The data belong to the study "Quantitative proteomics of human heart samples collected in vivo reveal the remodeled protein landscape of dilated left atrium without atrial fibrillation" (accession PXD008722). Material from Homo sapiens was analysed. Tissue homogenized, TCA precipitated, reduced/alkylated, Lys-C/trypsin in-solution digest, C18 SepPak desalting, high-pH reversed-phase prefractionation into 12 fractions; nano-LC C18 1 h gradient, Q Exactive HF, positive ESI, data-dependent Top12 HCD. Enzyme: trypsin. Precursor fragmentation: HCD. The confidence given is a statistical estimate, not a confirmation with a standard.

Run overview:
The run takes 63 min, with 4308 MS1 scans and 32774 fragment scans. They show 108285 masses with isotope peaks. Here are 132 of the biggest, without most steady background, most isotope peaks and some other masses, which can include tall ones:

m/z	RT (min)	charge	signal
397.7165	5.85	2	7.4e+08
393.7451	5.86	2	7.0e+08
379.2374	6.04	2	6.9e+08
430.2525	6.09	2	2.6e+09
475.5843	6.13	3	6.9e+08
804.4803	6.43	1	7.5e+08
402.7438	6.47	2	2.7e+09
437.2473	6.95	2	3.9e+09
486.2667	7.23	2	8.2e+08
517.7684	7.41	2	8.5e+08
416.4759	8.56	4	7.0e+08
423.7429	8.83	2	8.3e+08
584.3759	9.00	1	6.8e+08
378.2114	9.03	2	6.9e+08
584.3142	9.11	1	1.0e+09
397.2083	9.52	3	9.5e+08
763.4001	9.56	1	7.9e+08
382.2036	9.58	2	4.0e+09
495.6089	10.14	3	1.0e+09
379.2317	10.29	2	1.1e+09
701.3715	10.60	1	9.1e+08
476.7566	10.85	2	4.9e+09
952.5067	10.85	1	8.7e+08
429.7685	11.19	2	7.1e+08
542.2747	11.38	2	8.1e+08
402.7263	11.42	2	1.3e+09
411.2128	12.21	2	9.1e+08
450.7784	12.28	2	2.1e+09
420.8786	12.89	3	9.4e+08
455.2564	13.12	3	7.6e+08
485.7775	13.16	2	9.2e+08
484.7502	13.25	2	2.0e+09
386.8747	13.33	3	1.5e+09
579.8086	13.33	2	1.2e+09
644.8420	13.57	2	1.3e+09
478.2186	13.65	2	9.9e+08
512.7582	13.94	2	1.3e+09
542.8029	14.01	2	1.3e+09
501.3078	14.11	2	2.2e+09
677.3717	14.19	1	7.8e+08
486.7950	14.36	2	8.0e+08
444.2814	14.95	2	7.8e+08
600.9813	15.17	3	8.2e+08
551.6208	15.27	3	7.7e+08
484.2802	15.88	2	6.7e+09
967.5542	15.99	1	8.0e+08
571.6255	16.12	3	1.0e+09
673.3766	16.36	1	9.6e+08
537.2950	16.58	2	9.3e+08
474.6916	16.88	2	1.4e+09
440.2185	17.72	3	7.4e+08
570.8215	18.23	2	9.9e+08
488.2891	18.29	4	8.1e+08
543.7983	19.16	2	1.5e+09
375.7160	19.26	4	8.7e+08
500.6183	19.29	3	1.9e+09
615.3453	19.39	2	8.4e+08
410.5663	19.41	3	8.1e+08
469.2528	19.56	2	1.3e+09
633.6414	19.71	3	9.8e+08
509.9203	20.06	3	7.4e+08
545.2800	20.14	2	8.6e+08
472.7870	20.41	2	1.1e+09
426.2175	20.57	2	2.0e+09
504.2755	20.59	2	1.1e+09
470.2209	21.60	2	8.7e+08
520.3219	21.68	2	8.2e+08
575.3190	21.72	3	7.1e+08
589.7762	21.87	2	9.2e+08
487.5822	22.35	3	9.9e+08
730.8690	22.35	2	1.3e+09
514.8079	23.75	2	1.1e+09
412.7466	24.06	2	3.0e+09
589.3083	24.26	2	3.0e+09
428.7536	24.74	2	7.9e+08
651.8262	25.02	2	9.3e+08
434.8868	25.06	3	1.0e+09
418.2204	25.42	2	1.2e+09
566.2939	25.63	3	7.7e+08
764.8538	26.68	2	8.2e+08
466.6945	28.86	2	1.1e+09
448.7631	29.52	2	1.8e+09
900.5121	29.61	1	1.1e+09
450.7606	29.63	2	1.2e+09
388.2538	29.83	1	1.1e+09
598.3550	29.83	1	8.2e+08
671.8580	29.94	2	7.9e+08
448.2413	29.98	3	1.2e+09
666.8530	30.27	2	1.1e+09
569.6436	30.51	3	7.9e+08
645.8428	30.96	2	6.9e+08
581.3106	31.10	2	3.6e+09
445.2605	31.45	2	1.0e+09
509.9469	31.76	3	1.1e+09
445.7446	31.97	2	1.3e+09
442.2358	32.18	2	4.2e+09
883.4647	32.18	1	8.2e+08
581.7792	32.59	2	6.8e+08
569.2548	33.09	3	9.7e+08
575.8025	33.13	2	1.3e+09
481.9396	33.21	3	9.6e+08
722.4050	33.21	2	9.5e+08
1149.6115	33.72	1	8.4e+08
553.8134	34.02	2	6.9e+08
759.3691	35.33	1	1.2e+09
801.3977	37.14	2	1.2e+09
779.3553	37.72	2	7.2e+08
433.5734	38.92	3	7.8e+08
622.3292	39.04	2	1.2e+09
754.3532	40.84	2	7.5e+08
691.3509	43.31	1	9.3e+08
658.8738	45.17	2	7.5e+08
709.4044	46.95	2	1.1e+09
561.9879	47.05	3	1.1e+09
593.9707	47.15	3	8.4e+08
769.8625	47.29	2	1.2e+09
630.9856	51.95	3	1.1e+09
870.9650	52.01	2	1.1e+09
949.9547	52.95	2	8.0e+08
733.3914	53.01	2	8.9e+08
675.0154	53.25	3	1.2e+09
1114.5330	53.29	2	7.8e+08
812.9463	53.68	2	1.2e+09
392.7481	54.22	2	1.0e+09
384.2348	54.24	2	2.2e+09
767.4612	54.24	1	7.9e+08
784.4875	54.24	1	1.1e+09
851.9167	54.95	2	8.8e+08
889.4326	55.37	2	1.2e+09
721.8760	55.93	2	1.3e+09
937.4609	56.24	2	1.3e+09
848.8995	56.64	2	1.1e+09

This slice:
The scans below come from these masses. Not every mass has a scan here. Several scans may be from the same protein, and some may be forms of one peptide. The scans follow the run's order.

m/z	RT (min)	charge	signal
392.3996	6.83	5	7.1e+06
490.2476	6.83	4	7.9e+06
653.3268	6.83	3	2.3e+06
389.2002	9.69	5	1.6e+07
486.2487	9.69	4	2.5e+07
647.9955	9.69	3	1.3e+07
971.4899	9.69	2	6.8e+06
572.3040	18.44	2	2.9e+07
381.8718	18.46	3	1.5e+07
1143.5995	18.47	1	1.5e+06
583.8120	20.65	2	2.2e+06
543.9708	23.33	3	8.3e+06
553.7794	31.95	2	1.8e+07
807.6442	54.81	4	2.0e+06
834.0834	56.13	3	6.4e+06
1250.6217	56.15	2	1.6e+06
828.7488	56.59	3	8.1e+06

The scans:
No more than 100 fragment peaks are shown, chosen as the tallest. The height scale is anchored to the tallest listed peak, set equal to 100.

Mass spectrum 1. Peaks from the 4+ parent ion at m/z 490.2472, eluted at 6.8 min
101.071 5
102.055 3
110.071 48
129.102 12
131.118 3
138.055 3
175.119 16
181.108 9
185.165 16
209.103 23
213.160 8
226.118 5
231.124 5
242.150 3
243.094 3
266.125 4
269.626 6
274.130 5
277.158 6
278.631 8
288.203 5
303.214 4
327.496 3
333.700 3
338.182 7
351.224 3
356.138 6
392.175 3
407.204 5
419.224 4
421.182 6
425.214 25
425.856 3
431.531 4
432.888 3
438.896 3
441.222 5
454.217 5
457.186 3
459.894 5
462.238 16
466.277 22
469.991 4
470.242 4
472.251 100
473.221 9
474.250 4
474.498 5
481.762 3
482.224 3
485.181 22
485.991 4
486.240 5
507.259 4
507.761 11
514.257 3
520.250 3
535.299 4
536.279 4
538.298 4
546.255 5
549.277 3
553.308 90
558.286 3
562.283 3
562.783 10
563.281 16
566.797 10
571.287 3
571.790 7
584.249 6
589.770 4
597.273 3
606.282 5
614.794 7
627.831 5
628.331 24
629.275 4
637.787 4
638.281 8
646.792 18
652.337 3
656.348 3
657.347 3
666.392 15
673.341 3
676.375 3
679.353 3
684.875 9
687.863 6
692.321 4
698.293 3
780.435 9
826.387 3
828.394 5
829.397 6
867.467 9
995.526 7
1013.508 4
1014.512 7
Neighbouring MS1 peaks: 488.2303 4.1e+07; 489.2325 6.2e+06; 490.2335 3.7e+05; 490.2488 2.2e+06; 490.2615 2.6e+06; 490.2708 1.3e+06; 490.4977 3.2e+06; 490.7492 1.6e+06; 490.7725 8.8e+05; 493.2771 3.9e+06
Top hit: HAM[Oxidation]EVNKHQSNISYRK
Reliability: 99%
Source protein: Nebulette (NEBL, O76041)
Assigned peaks:
  101.071 imm Q
  102.055 imm E
  110.071 imm H
  129.102 y1-H2O
  181.108 a2
  209.103 b2
  243.094 b4++
  266.125 int. HQ
  277.158 y4++
  303.214 y2
  333.700 y5++
  356.138 b3
  407.204 int. SYR
  421.182 b4-CH4SO
  431.531 b11+++
  457.186 a4
  466.277 y3
  473.221 b8-H2O++
  474.250 parent-CH4SO++++
  474.498 parent-CH4SO++++ isotope
  482.224 b8++
  485.181 b4
  485.991 parent-NH3++++
  486.240 parent-NH3++++ isotope
  520.250 b5-CH4SO
  535.299 y4-H2O
  536.279 y4-NH3
  546.255 b9++
  553.308 y4
  558.286 y9-NH3++
  566.797 y9++
  584.249 b5
  589.770 b10++
  637.787 b11-H2O++
  638.281 b11-NH3++
  646.792 b11++
  666.392 y5
  679.353 y11-NH3++
  687.863 y11++
  698.293 b6
  780.435 y6
  826.387 b7
  867.467 y7
  995.526 y8

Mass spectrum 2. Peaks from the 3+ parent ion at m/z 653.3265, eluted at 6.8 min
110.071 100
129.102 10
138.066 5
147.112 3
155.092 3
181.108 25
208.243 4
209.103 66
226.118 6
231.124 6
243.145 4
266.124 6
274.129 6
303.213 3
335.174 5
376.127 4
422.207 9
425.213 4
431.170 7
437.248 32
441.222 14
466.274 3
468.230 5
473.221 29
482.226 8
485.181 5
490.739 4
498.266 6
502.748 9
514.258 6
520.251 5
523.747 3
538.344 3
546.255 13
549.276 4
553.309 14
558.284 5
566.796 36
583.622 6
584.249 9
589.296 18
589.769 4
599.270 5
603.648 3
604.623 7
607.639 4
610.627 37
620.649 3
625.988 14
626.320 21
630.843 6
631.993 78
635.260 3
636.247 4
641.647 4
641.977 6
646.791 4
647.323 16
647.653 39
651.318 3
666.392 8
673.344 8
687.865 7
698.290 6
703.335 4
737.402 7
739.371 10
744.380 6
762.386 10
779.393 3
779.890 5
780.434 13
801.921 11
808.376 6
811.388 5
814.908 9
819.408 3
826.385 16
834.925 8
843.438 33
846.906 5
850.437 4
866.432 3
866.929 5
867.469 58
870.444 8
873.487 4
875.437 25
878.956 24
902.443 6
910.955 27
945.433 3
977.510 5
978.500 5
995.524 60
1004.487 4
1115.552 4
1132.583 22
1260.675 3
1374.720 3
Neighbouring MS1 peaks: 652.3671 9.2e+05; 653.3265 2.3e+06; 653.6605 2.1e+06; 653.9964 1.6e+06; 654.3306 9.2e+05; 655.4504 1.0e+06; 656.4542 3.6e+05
The same neutral mass as scan 1, in a different charge state and at about the same time. Shared peaks include scan 1's y3, y4, y5, y6, y7, y8, y9++ and y11++.
Top hit: HAM[Oxidation]EVNKHQSNISYRK
Reliability: 99%
Source protein: Nebulette (NEBL, O76041)
Assigned peaks:
  110.071 imm H
  129.102 y1-H2O
  147.112 y1
  181.108 a2
  209.103 b2
  243.145 int. NK
  266.124 int. HQ
  303.213 y2
  466.274 y3
  473.221 b8-H2O++
  482.226 b8++
  485.181 b4
  498.266 y8++
  520.251 b5-CH4SO
  546.255 b9++
  553.309 y4
  558.284 y9-NH3++
  566.796 y9++
  584.249 b5
  589.769 b10++
  607.639 y15+++
  630.843 y10++
  631.993 parent-CH4SO+++
  646.791 b11++
  647.323 parent-H2O+++
  647.653 parent-NH3+++
  666.392 y5
  687.865 y11++
  698.290 b6
  703.335 b12++
  737.402 y12++
  762.386 b7-CH4SO
  780.434 y6
  801.921 y13++
  808.376 b7-H2O
  826.385 b7
  843.438 y14-CH4SO++
  850.437 y7-NH3
  866.432 y14-H2O++
  866.929 y14-NH3++
  867.469 y7
  875.437 y14++
  878.956 y15-CH4SO++
  902.443 y15-NH3++
  910.955 y15++
  945.433 b8-H2O
  977.510 y8-H2O
  978.500 y8-NH3
  995.524 y8
  1115.552 y9-NH3
  1132.583 y9
  1260.675 y10
  1374.720 y11

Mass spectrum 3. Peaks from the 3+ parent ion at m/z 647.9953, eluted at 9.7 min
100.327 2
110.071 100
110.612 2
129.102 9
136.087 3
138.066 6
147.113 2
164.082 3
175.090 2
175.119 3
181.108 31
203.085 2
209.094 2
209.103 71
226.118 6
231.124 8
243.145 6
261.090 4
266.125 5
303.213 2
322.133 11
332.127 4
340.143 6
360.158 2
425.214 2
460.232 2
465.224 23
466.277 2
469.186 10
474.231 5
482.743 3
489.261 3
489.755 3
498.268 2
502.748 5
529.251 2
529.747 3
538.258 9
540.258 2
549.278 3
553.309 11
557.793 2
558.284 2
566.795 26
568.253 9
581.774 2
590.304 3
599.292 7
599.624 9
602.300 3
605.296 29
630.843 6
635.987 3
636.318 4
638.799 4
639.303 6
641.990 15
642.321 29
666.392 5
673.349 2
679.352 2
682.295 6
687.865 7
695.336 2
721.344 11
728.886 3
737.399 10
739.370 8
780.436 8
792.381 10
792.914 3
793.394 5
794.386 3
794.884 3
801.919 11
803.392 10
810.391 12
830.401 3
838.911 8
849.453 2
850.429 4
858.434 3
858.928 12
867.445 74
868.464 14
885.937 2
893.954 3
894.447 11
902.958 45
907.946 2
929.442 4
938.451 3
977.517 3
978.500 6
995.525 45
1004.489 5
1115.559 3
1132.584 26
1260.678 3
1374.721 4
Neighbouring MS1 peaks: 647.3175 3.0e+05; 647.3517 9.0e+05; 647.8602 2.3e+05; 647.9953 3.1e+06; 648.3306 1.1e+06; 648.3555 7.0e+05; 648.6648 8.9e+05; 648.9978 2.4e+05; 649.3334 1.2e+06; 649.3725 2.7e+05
Compared with scan 2, this peptide measures about 15.99 Da lighter. Shared peaks include scan 2's y9, y9++, y10, y10++, y11, y11++, y12++ and y13++. Moved by the same mass, divided by the ion's charge: scan 2's b4 to 469.186, b5 to 568.253, b6 to 682.295, b7 to 810.391, b8++ to 474.231.
Top hit: HAMEVNKHQSNISYRK
Reliability: 99%
Source protein: Nebulette (NEBL, O76041)
Assigned peaks:
  110.071 imm H
  129.102 y1-H2O
  147.113 y1
  175.090 int. AM-CO
  181.108 a2
  203.085 int. AM
  209.103 b2
  243.145 int. NK
  261.090 int. ME
  266.125 int. HQ
  303.213 y2
  322.133 b3-H2O
  332.127 int. AME
  340.143 b3
  360.158 int. MEV
  465.224 b8-H2O++
  466.277 y3
  469.186 b4
  474.231 b8++
  489.261 y8-H2O++
  489.755 y8-NH3++
  498.268 y8++
  529.251 b9-H2O++
  529.747 b9-NH3++
  538.258 b9++
  540.258 a5
  553.309 y4
  557.793 y9-H2O++
  558.284 y9-NH3++
  566.795 y9++
  568.253 b5
  581.774 b10++
  630.843 y10++
  638.799 b11++
  639.303 b11++ isotope
  641.990 parent-H2O+++
  642.321 parent-NH3+++
  666.392 y5
  679.352 y11-NH3++
  682.295 b6
  687.865 y11++
  695.336 b12++
  728.886 y12-NH3++
  737.399 y12++
  780.436 y6
  792.381 b7-H2O
  792.914 y13-H2O++
  801.919 y13++
  810.391 b7
  849.453 y7-H2O
  858.434 y14-H2O++
  858.928 y14-NH3++
  867.445 y14++
  893.954 y15-H2O++
  894.447 y15-NH3++
  902.958 y15++
  929.442 b8-H2O
  977.517 y8-H2O
  978.500 y8-NH3
  995.525 y8
  1115.559 y9-NH3
  1132.584 y9
  1260.678 y10
  1374.721 y11

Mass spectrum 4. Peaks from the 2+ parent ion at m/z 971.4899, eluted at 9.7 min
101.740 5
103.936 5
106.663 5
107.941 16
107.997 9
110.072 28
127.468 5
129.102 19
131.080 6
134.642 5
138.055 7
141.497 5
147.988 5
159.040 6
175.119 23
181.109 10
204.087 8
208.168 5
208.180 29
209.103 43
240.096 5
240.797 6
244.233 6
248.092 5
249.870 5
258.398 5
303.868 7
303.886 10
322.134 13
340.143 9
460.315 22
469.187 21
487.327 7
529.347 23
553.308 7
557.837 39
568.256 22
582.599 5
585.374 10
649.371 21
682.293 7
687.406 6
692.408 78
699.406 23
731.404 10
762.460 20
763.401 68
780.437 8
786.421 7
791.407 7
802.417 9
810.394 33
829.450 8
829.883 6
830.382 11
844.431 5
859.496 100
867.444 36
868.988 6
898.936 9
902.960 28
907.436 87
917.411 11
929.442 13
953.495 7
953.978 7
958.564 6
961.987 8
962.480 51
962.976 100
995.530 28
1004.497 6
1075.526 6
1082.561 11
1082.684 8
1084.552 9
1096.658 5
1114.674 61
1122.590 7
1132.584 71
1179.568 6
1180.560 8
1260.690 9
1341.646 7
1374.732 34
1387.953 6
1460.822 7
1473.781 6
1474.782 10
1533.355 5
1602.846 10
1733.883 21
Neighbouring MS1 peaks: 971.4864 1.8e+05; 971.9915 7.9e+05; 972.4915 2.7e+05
Same neutral mass as scan 3, at another charge and at about the same time. Recurring here: that scan's y4, y6, y8, y9, y10, y11, y14++ and y15++.
Top hit: HAMEVNKHQSNISYRK
Reliability: 99%
Source protein: Nebulette (NEBL, O76041)
Assigned peaks:
  110.072 imm H
  129.102 y1-H2O
  181.109 a2
  209.103 b2
  322.134 b3-H2O
  340.143 b3
  469.187 b4
  553.308 y4
  568.256 b5
  649.371 y5-NH3
  682.293 b6
  763.401 y6-NH3
  780.437 y6
  810.394 b7
  867.444 y14++
  902.960 y15++
  929.442 b8-H2O
  962.480 parent-H2O++
  962.976 parent-NH3++
  995.530 y8
  1075.526 b9
  1132.584 y9
  1260.690 y10
  1374.732 y11
  1473.781 y12
  1474.782 y12 isotope
  1602.846 y13
  1733.883 y14

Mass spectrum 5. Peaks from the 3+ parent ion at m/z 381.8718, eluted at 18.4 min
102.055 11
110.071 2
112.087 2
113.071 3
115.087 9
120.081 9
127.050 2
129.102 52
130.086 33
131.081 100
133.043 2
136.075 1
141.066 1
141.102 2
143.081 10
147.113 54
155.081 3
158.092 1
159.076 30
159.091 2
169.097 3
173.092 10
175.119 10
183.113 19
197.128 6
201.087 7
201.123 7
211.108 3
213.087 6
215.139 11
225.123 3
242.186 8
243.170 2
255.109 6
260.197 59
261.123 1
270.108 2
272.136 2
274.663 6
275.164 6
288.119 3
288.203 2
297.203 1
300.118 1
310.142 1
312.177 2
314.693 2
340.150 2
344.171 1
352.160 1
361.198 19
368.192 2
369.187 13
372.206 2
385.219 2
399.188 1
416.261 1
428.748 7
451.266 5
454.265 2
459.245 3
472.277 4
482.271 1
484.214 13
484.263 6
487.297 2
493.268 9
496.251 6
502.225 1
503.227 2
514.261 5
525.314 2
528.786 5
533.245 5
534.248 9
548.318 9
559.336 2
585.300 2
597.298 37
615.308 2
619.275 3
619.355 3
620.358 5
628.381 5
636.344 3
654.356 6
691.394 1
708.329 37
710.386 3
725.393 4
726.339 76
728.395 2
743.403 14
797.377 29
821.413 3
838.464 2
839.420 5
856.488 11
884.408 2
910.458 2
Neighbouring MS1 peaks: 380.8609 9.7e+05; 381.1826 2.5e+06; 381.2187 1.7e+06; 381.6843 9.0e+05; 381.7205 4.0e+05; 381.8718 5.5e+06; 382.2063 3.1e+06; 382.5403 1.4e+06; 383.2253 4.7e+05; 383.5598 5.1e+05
Top hit: SAELDRPDIK
Reliability: 99%
Source protein: Nebulette (NEBL, O76041)
Assigned peaks:
  102.055 imm E
  112.087 imm R-NH3
  129.102 y1-H2O
  130.086 y1-NH3
  131.081 a2
  141.066 b2-H2O
  147.113 y1
  159.076 b2
  242.186 y2-H2O
  243.170 y2-NH3
  260.197 y2
  270.108 b3-H2O
  288.119 b3
  314.693 y5++
  369.187 int. DRP
  372.206 y6++
  385.219 int. LDR
  428.748 y7++
  454.265 y4-H2O
  472.277 y4
  482.271 int. LDRP
  484.214 int. DRPD
  484.263 y8-H2O++
  493.268 y8++
  514.261 int. ELDR
  528.786 y9++
  628.381 y5
  725.393 y6-H2O
  743.403 y6
  856.488 y7
  884.408 b8

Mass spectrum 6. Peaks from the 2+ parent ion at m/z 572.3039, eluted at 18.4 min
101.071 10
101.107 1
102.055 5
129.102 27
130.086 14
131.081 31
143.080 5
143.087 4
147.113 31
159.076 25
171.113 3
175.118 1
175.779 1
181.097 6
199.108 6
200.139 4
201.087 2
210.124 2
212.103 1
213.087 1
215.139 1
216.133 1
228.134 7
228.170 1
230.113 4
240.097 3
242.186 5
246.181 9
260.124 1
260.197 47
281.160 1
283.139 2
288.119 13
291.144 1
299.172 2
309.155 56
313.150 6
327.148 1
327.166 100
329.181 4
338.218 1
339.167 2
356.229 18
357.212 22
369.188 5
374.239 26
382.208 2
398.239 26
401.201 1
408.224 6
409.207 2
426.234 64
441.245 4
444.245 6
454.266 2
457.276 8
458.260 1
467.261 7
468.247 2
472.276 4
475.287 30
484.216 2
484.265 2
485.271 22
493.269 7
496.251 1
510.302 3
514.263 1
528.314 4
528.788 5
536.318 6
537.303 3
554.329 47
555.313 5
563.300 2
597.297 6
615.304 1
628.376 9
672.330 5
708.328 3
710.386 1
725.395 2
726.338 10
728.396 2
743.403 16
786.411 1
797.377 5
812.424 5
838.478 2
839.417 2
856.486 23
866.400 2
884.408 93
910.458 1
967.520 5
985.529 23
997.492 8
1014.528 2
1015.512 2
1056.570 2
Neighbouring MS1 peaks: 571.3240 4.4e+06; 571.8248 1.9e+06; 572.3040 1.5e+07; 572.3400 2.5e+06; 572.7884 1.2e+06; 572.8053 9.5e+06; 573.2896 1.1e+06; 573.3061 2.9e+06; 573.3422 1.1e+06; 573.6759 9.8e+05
Same neutral mass as scan 5, at another charge and at about the same time. Shared peaks include that scan's y1, y2, y4, y5, y6, y7, y8++ and y9++.
Top hit: SAELDRPDIK
Reliability: 99%
Source protein: Nebulette (NEBL, O76041)
Assigned peaks:
  101.107 imm K
  102.055 imm E
  129.102 y1-H2O
  130.086 y1-NH3
  131.081 a2
  147.113 y1
  159.076 b2
  242.186 y2-H2O
  260.124 a3
  260.197 y2
  288.119 b3
  357.212 y3-H2O
  369.188 int. DRP
  401.201 b4
  454.266 y4-H2O
  472.276 y4
  484.216 int. DRPD
  484.265 y8-H2O++
  493.269 y8++
  514.263 int. ELDR
  528.788 y9++
  563.300 parent-H2O++
  628.376 y5
  672.330 b6
  725.395 y6-H2O
  743.403 y6
  838.478 y7-H2O
  856.486 y7
  866.400 b8-H2O
  884.408 b8
  967.520 y8-H2O
  985.529 y8
  997.492 b9
  1056.570 y9

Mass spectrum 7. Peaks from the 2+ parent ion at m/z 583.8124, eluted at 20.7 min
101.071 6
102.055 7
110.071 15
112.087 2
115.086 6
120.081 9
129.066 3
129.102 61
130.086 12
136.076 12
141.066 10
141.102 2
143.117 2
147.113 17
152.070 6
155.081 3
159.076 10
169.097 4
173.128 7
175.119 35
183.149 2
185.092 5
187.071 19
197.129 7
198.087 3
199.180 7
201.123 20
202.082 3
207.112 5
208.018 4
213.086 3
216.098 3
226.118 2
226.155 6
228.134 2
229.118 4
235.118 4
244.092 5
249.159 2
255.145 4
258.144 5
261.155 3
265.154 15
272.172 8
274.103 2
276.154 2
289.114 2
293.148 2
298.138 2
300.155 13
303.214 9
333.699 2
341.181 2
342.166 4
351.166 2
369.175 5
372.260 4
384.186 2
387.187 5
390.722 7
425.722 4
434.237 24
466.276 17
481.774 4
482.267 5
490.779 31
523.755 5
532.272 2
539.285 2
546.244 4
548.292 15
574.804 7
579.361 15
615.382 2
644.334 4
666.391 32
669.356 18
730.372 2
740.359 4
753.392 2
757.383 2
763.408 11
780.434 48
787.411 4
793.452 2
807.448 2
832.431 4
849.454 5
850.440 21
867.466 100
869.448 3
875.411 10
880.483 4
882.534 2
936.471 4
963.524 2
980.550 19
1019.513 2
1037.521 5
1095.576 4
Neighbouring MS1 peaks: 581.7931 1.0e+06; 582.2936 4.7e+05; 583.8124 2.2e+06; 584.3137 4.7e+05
Top hit: ADLSNSLYKR
Reliability: 99%
Source protein: Nebulette (NEBL, O76041)
Assigned peaks:
  112.087 imm R-NH3
  136.076 imm Y
  159.076 a2
  173.128 int. LS-CO
  175.119 y1
  187.071 b2
  201.123 int. LS
  202.082 int. SN
  229.118 int. DL
  289.114 int. SNS
  300.155 b3
  303.214 y2
  333.699 y5++
  369.175 b4-H2O
  387.187 b4
  390.722 y6++
  425.722 y7-NH3++
  434.237 y7++
  466.276 y3
  481.774 y8-H2O++
  482.267 y8-NH3++
  490.779 y8++
  539.285 y9-H2O++
  548.292 y9++
  574.804 parent-H2O++
  579.361 y4
  666.391 y5
  763.408 y6-NH3
  780.434 y6
  849.454 y7-H2O
  850.440 y7-NH3
  867.466 y7
  963.524 y8-NH3
  980.550 y8
  1095.576 y9

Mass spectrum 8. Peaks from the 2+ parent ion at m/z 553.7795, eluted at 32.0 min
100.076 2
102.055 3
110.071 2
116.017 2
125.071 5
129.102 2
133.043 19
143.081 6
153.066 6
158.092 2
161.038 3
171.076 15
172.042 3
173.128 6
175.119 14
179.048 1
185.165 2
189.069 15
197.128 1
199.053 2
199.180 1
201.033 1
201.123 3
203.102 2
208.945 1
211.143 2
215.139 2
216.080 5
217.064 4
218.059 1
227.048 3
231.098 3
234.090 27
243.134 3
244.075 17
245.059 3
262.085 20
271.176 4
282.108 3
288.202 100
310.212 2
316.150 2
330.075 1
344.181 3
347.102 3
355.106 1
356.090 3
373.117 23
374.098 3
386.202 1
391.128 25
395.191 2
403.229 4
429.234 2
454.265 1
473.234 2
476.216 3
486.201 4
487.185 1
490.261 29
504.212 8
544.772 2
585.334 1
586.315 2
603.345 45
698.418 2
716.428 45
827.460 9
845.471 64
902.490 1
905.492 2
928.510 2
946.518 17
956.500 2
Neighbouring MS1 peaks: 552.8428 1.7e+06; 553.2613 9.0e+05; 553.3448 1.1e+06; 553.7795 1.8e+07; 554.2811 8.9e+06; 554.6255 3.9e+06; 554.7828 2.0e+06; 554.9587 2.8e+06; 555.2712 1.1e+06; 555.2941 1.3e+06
Top hit: C[Carbamidomethyl]TELISDIR
Reliability: 99%
Source protein: Nebulette (NEBL, O76041)
Assigned peaks:
  102.055 imm E
  133.043 a1
  158.092 y1-NH3
  173.128 int. IS-CO
  175.119 y1
  201.123 int. IS
  203.102 int. TE-CO
  215.139 int. EL-CO
  231.098 int. TE
  234.090 a2
  243.134 int. EL
  244.075 b2-H2O
  262.085 b2
  271.176 y2-NH3
  288.202 y2
  316.150 int. ISD
  344.181 int. TEL
  373.117 b3-H2O
  386.202 y3-NH3
  391.128 b3
  403.229 y3
  429.234 int. LISD
  473.234 y4-NH3
  476.216 a4
  486.201 b4-H2O
  490.261 y4
  504.212 b4
  544.772 parent-H2O++
  585.334 y5-H2O
  586.315 y5-NH3
  603.345 y5
  698.418 y6-H2O
  716.428 y6
  827.460 y7-H2O
  845.471 y7
  928.510 y8-H2O
  946.518 y8

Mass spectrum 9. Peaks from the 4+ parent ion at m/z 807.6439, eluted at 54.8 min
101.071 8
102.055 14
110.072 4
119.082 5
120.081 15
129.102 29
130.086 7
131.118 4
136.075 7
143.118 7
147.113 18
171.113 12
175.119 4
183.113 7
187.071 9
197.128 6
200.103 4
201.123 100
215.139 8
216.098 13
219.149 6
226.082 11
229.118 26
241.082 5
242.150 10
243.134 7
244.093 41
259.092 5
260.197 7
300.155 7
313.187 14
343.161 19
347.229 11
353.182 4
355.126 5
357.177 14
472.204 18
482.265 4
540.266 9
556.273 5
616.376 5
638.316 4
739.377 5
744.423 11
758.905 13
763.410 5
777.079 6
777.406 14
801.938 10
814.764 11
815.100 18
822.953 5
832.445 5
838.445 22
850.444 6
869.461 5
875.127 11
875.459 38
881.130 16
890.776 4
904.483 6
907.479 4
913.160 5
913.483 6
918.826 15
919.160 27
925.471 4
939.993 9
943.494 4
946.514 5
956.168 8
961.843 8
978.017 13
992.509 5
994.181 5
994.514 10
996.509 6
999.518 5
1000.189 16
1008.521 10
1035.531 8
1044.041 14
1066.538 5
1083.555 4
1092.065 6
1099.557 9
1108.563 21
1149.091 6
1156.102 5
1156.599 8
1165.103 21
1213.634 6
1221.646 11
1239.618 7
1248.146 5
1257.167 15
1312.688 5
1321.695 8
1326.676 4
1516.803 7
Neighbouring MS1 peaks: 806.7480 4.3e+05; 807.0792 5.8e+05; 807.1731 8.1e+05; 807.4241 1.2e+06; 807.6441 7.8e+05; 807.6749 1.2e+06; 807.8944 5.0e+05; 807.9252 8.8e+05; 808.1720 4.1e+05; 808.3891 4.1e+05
Top hit: IGEEENEEDQVFYKPVIEDLSM[Oxidation]ELARK isolated at M+1
Reliability: 90%
Source protein: Nebulette (NEBL, O76041)
Assigned peaks:
  101.071 imm Q
  102.055 imm E
  120.081 imm F
  129.102 y1-H2O
  130.086 y1-NH3
  136.075 imm Y
  143.118 a2
  147.113 y1
  171.113 b2
  300.155 b3
  482.265 y8++
  616.376 y5
  758.905 y13++
  763.410 y6
  822.953 y14++
  850.444 y7
  904.483 y15++
  978.017 y16++
  1149.091 y19++
  1516.803 y13

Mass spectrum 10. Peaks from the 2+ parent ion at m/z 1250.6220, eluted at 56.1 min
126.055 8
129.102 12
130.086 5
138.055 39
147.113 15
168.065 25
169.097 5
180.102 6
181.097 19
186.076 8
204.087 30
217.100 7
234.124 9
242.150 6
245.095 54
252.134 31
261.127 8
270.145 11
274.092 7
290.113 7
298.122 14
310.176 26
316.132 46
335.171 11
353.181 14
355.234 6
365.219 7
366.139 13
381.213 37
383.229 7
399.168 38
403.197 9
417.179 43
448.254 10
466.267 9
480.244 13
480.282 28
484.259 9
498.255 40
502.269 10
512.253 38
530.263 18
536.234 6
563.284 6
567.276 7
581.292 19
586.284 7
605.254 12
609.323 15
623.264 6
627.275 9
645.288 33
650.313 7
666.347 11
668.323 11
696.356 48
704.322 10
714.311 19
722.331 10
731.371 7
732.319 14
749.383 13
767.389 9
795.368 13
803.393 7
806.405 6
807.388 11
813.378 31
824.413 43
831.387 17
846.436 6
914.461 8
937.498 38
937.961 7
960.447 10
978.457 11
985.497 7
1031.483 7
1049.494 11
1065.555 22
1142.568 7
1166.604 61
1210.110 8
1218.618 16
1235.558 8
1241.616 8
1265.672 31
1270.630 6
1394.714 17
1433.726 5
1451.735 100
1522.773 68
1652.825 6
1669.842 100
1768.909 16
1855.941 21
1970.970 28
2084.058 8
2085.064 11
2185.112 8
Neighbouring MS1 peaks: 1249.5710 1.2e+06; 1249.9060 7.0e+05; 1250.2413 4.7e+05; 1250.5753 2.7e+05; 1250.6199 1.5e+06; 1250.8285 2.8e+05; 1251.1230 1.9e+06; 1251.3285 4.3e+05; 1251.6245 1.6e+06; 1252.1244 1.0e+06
Top hit: M[Oxidation]PATIDSVFAGEVTQLQSEVAYK
Reliability: 99%
Source protein: Nebulette (NEBL, O76041)
Assigned peaks:
  129.102 y1-H2O
  130.086 y1-NH3
  147.113 y1
  169.097 int. PA
  181.097 b2-CH4SO
  217.100 a2
  242.150 int. QL
  245.095 b2
  252.134 b3-CH4SO
  270.145 int. PAT
  298.122 b3-H2O
  310.176 y2
  316.132 b3
  353.181 b4-CH4SO
  381.213 y3
  383.229 int. PATI
  399.168 b4-H2O
  417.179 b4
  466.267 b5-CH4SO
  480.282 y4
  498.255 int. PATID
  502.269 a5
  512.253 b5-H2O
  530.263 b5
  581.292 b6-CH4SO
  609.323 y5
  627.275 b6-H2O
  645.288 b6
  668.323 b7-CH4SO
  696.356 y6
  714.311 b7-H2O
  732.319 b7
  767.389 b8-CH4SO
  803.393 a8
  806.405 y7-H2O
  807.388 y7-NH3
  813.378 b8-H2O
  824.413 y7
  831.387 b8
  914.461 b9-CH4SO
  937.498 y8
  960.447 b9-H2O
  978.457 b9
  985.497 b10-CH4SO
  1031.483 b10-H2O
  1049.494 b10
  1065.555 y9
  1166.604 y10
  1218.618 parent-CH4SO++
  1235.558 b12
  1241.616 parent-H2O++
  1265.672 y11
  1270.630 b13-CH4SO
  1394.714 y12
  1433.726 y13-H2O
  1451.735 y13
  1522.773 y14
  1652.825 y15-NH3
  1669.842 y15
  1768.909 y16
  1855.941 y17
  1970.970 y18
  2084.058 y19
  2085.064 y19 isotope
  2185.112 y20

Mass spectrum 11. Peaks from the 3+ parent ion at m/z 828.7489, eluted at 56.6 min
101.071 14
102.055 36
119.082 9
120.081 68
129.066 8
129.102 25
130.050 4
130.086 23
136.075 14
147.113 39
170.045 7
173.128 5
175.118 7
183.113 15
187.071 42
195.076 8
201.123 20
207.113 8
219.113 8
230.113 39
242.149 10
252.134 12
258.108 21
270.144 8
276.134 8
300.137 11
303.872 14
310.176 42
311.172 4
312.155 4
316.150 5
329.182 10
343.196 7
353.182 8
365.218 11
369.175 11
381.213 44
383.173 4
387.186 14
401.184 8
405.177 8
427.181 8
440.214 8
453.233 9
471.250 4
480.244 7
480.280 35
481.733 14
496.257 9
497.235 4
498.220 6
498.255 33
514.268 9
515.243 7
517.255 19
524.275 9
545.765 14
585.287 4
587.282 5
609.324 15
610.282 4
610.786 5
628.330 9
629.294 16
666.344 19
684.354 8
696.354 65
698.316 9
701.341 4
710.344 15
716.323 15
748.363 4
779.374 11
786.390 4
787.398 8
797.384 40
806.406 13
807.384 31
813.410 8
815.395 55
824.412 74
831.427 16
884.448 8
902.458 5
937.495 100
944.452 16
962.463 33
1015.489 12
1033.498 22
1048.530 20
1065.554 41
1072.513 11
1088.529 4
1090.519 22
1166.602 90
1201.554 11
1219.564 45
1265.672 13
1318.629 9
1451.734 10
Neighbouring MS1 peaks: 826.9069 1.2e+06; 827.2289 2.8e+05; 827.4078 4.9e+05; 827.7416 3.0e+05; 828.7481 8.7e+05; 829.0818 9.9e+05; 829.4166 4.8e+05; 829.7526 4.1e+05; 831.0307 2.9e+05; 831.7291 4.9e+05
Compared with scan 10, this peptide measures about 16.00 Da lighter. Shared peaks include that scan's y5, y6, y7, y8, y9, y10, y11 and y13. Moved by the same mass: scan 10's b4 to 401.184, b5 to 514.268, b6 to 629.294, b7 to 716.323, b8 to 815.395.
Top hit: MPATIDSVFAGEVTQLQSEVAYK
Reliability: 70%
Alternative assignments: PMATIDSVFAGEVTQLQSEVAYK (30%)
Source protein: Nebulette (NEBL, O76041), if the peptide is right
Assigned peaks (best match):
  101.071 imm Q
  102.055 imm E
  120.081 imm F
  129.066 int. AG
  129.102 y1-H2O
  130.086 y1-NH3
  136.075 imm Y
  147.113 y1
  173.128 int. VT-CO
  183.113 int. VT-H2O
  187.071 int. GE
  201.123 int. VT
  219.113 int. FA
  230.113 int. TQ
  242.149 int. QL
  252.134 int. PAT-H2O
  258.108 int. AGE
  270.144 int. PAT
  276.134 int. FAG
  300.137 b3
  310.176 y2
  311.172 int. VTQ-H2O
  316.150 int. IDS
  329.182 int. VTQ
  343.196 int. TQL
  381.213 y3
  383.173 b4-H2O
  387.186 int. GEVT
  401.184 b4
  405.177 int. FAGE
  480.280 y4
  496.257 b5-H2O
  498.255 int. PATID
  514.268 b5
  524.275 y9-H2O++
  585.287 int. PATIDS
  609.324 y5
  629.294 b6
  696.354 y6
  698.316 b7-H2O
  716.323 b7
  787.398 a8
  797.384 b8-H2O
  806.406 y7-H2O
  807.384 y7-NH3
  815.395 b8
  824.412 y7
  937.495 y8
  944.452 b9-H2O
  962.463 b9
  1015.489 b10-H2O
  1033.498 b10
  1048.530 y9-NH3
  1065.554 y9
  1072.513 b11-H2O
  1090.519 b11
  1166.602 y10
  1201.554 b12-H2O
  1219.564 b12
  1265.672 y11
  1318.629 b13
  1451.734 y13

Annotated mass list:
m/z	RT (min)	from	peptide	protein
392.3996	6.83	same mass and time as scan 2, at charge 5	HAM[Oxidation]EVNKHQSNISYRK	NEBL
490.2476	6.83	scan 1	HAM[Oxidation]EVNKHQSNISYRK	NEBL
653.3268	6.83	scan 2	HAM[Oxidation]EVNKHQSNISYRK	NEBL
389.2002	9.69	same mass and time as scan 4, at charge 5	HAMEVNKHQSNISYRK	NEBL
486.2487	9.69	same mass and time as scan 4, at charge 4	HAMEVNKHQSNISYRK	NEBL
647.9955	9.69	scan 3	HAMEVNKHQSNISYRK	NEBL
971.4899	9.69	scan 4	HAMEVNKHQSNISYRK	NEBL
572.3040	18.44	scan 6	SAELDRPDIK	NEBL
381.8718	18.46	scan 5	SAELDRPDIK	NEBL
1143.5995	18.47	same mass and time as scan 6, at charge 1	SAELDRPDIK	NEBL
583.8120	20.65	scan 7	ADLSNSLYKR	NEBL
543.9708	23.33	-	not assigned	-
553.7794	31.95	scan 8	C[Carbamidomethyl]TELISDIR	NEBL
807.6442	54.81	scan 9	IGEEENEEDQVFYKPVIEDLSM[Oxidation]ELARK isolated at M+1	NEBL
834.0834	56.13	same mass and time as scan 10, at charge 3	M[Oxidation]PATIDSVFAGEVTQLQSEVAYK	NEBL
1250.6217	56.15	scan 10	M[Oxidation]PATIDSVFAGEVTQLQSEVAYK	NEBL
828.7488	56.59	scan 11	MPATIDSVFAGEVTQLQSEVAYK (uncertain)	NEBL, if the peptide is right

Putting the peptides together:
- Scans 1, 2, 3, 4, 5, 6, 7, 8, 9 and 10: 6 peptides of Nebulette (NEBL, O76041). These scans cover residues 18-53, 95-127, 150-165 and 174-183 of its 1014 residues. Scan 11 may belong here too.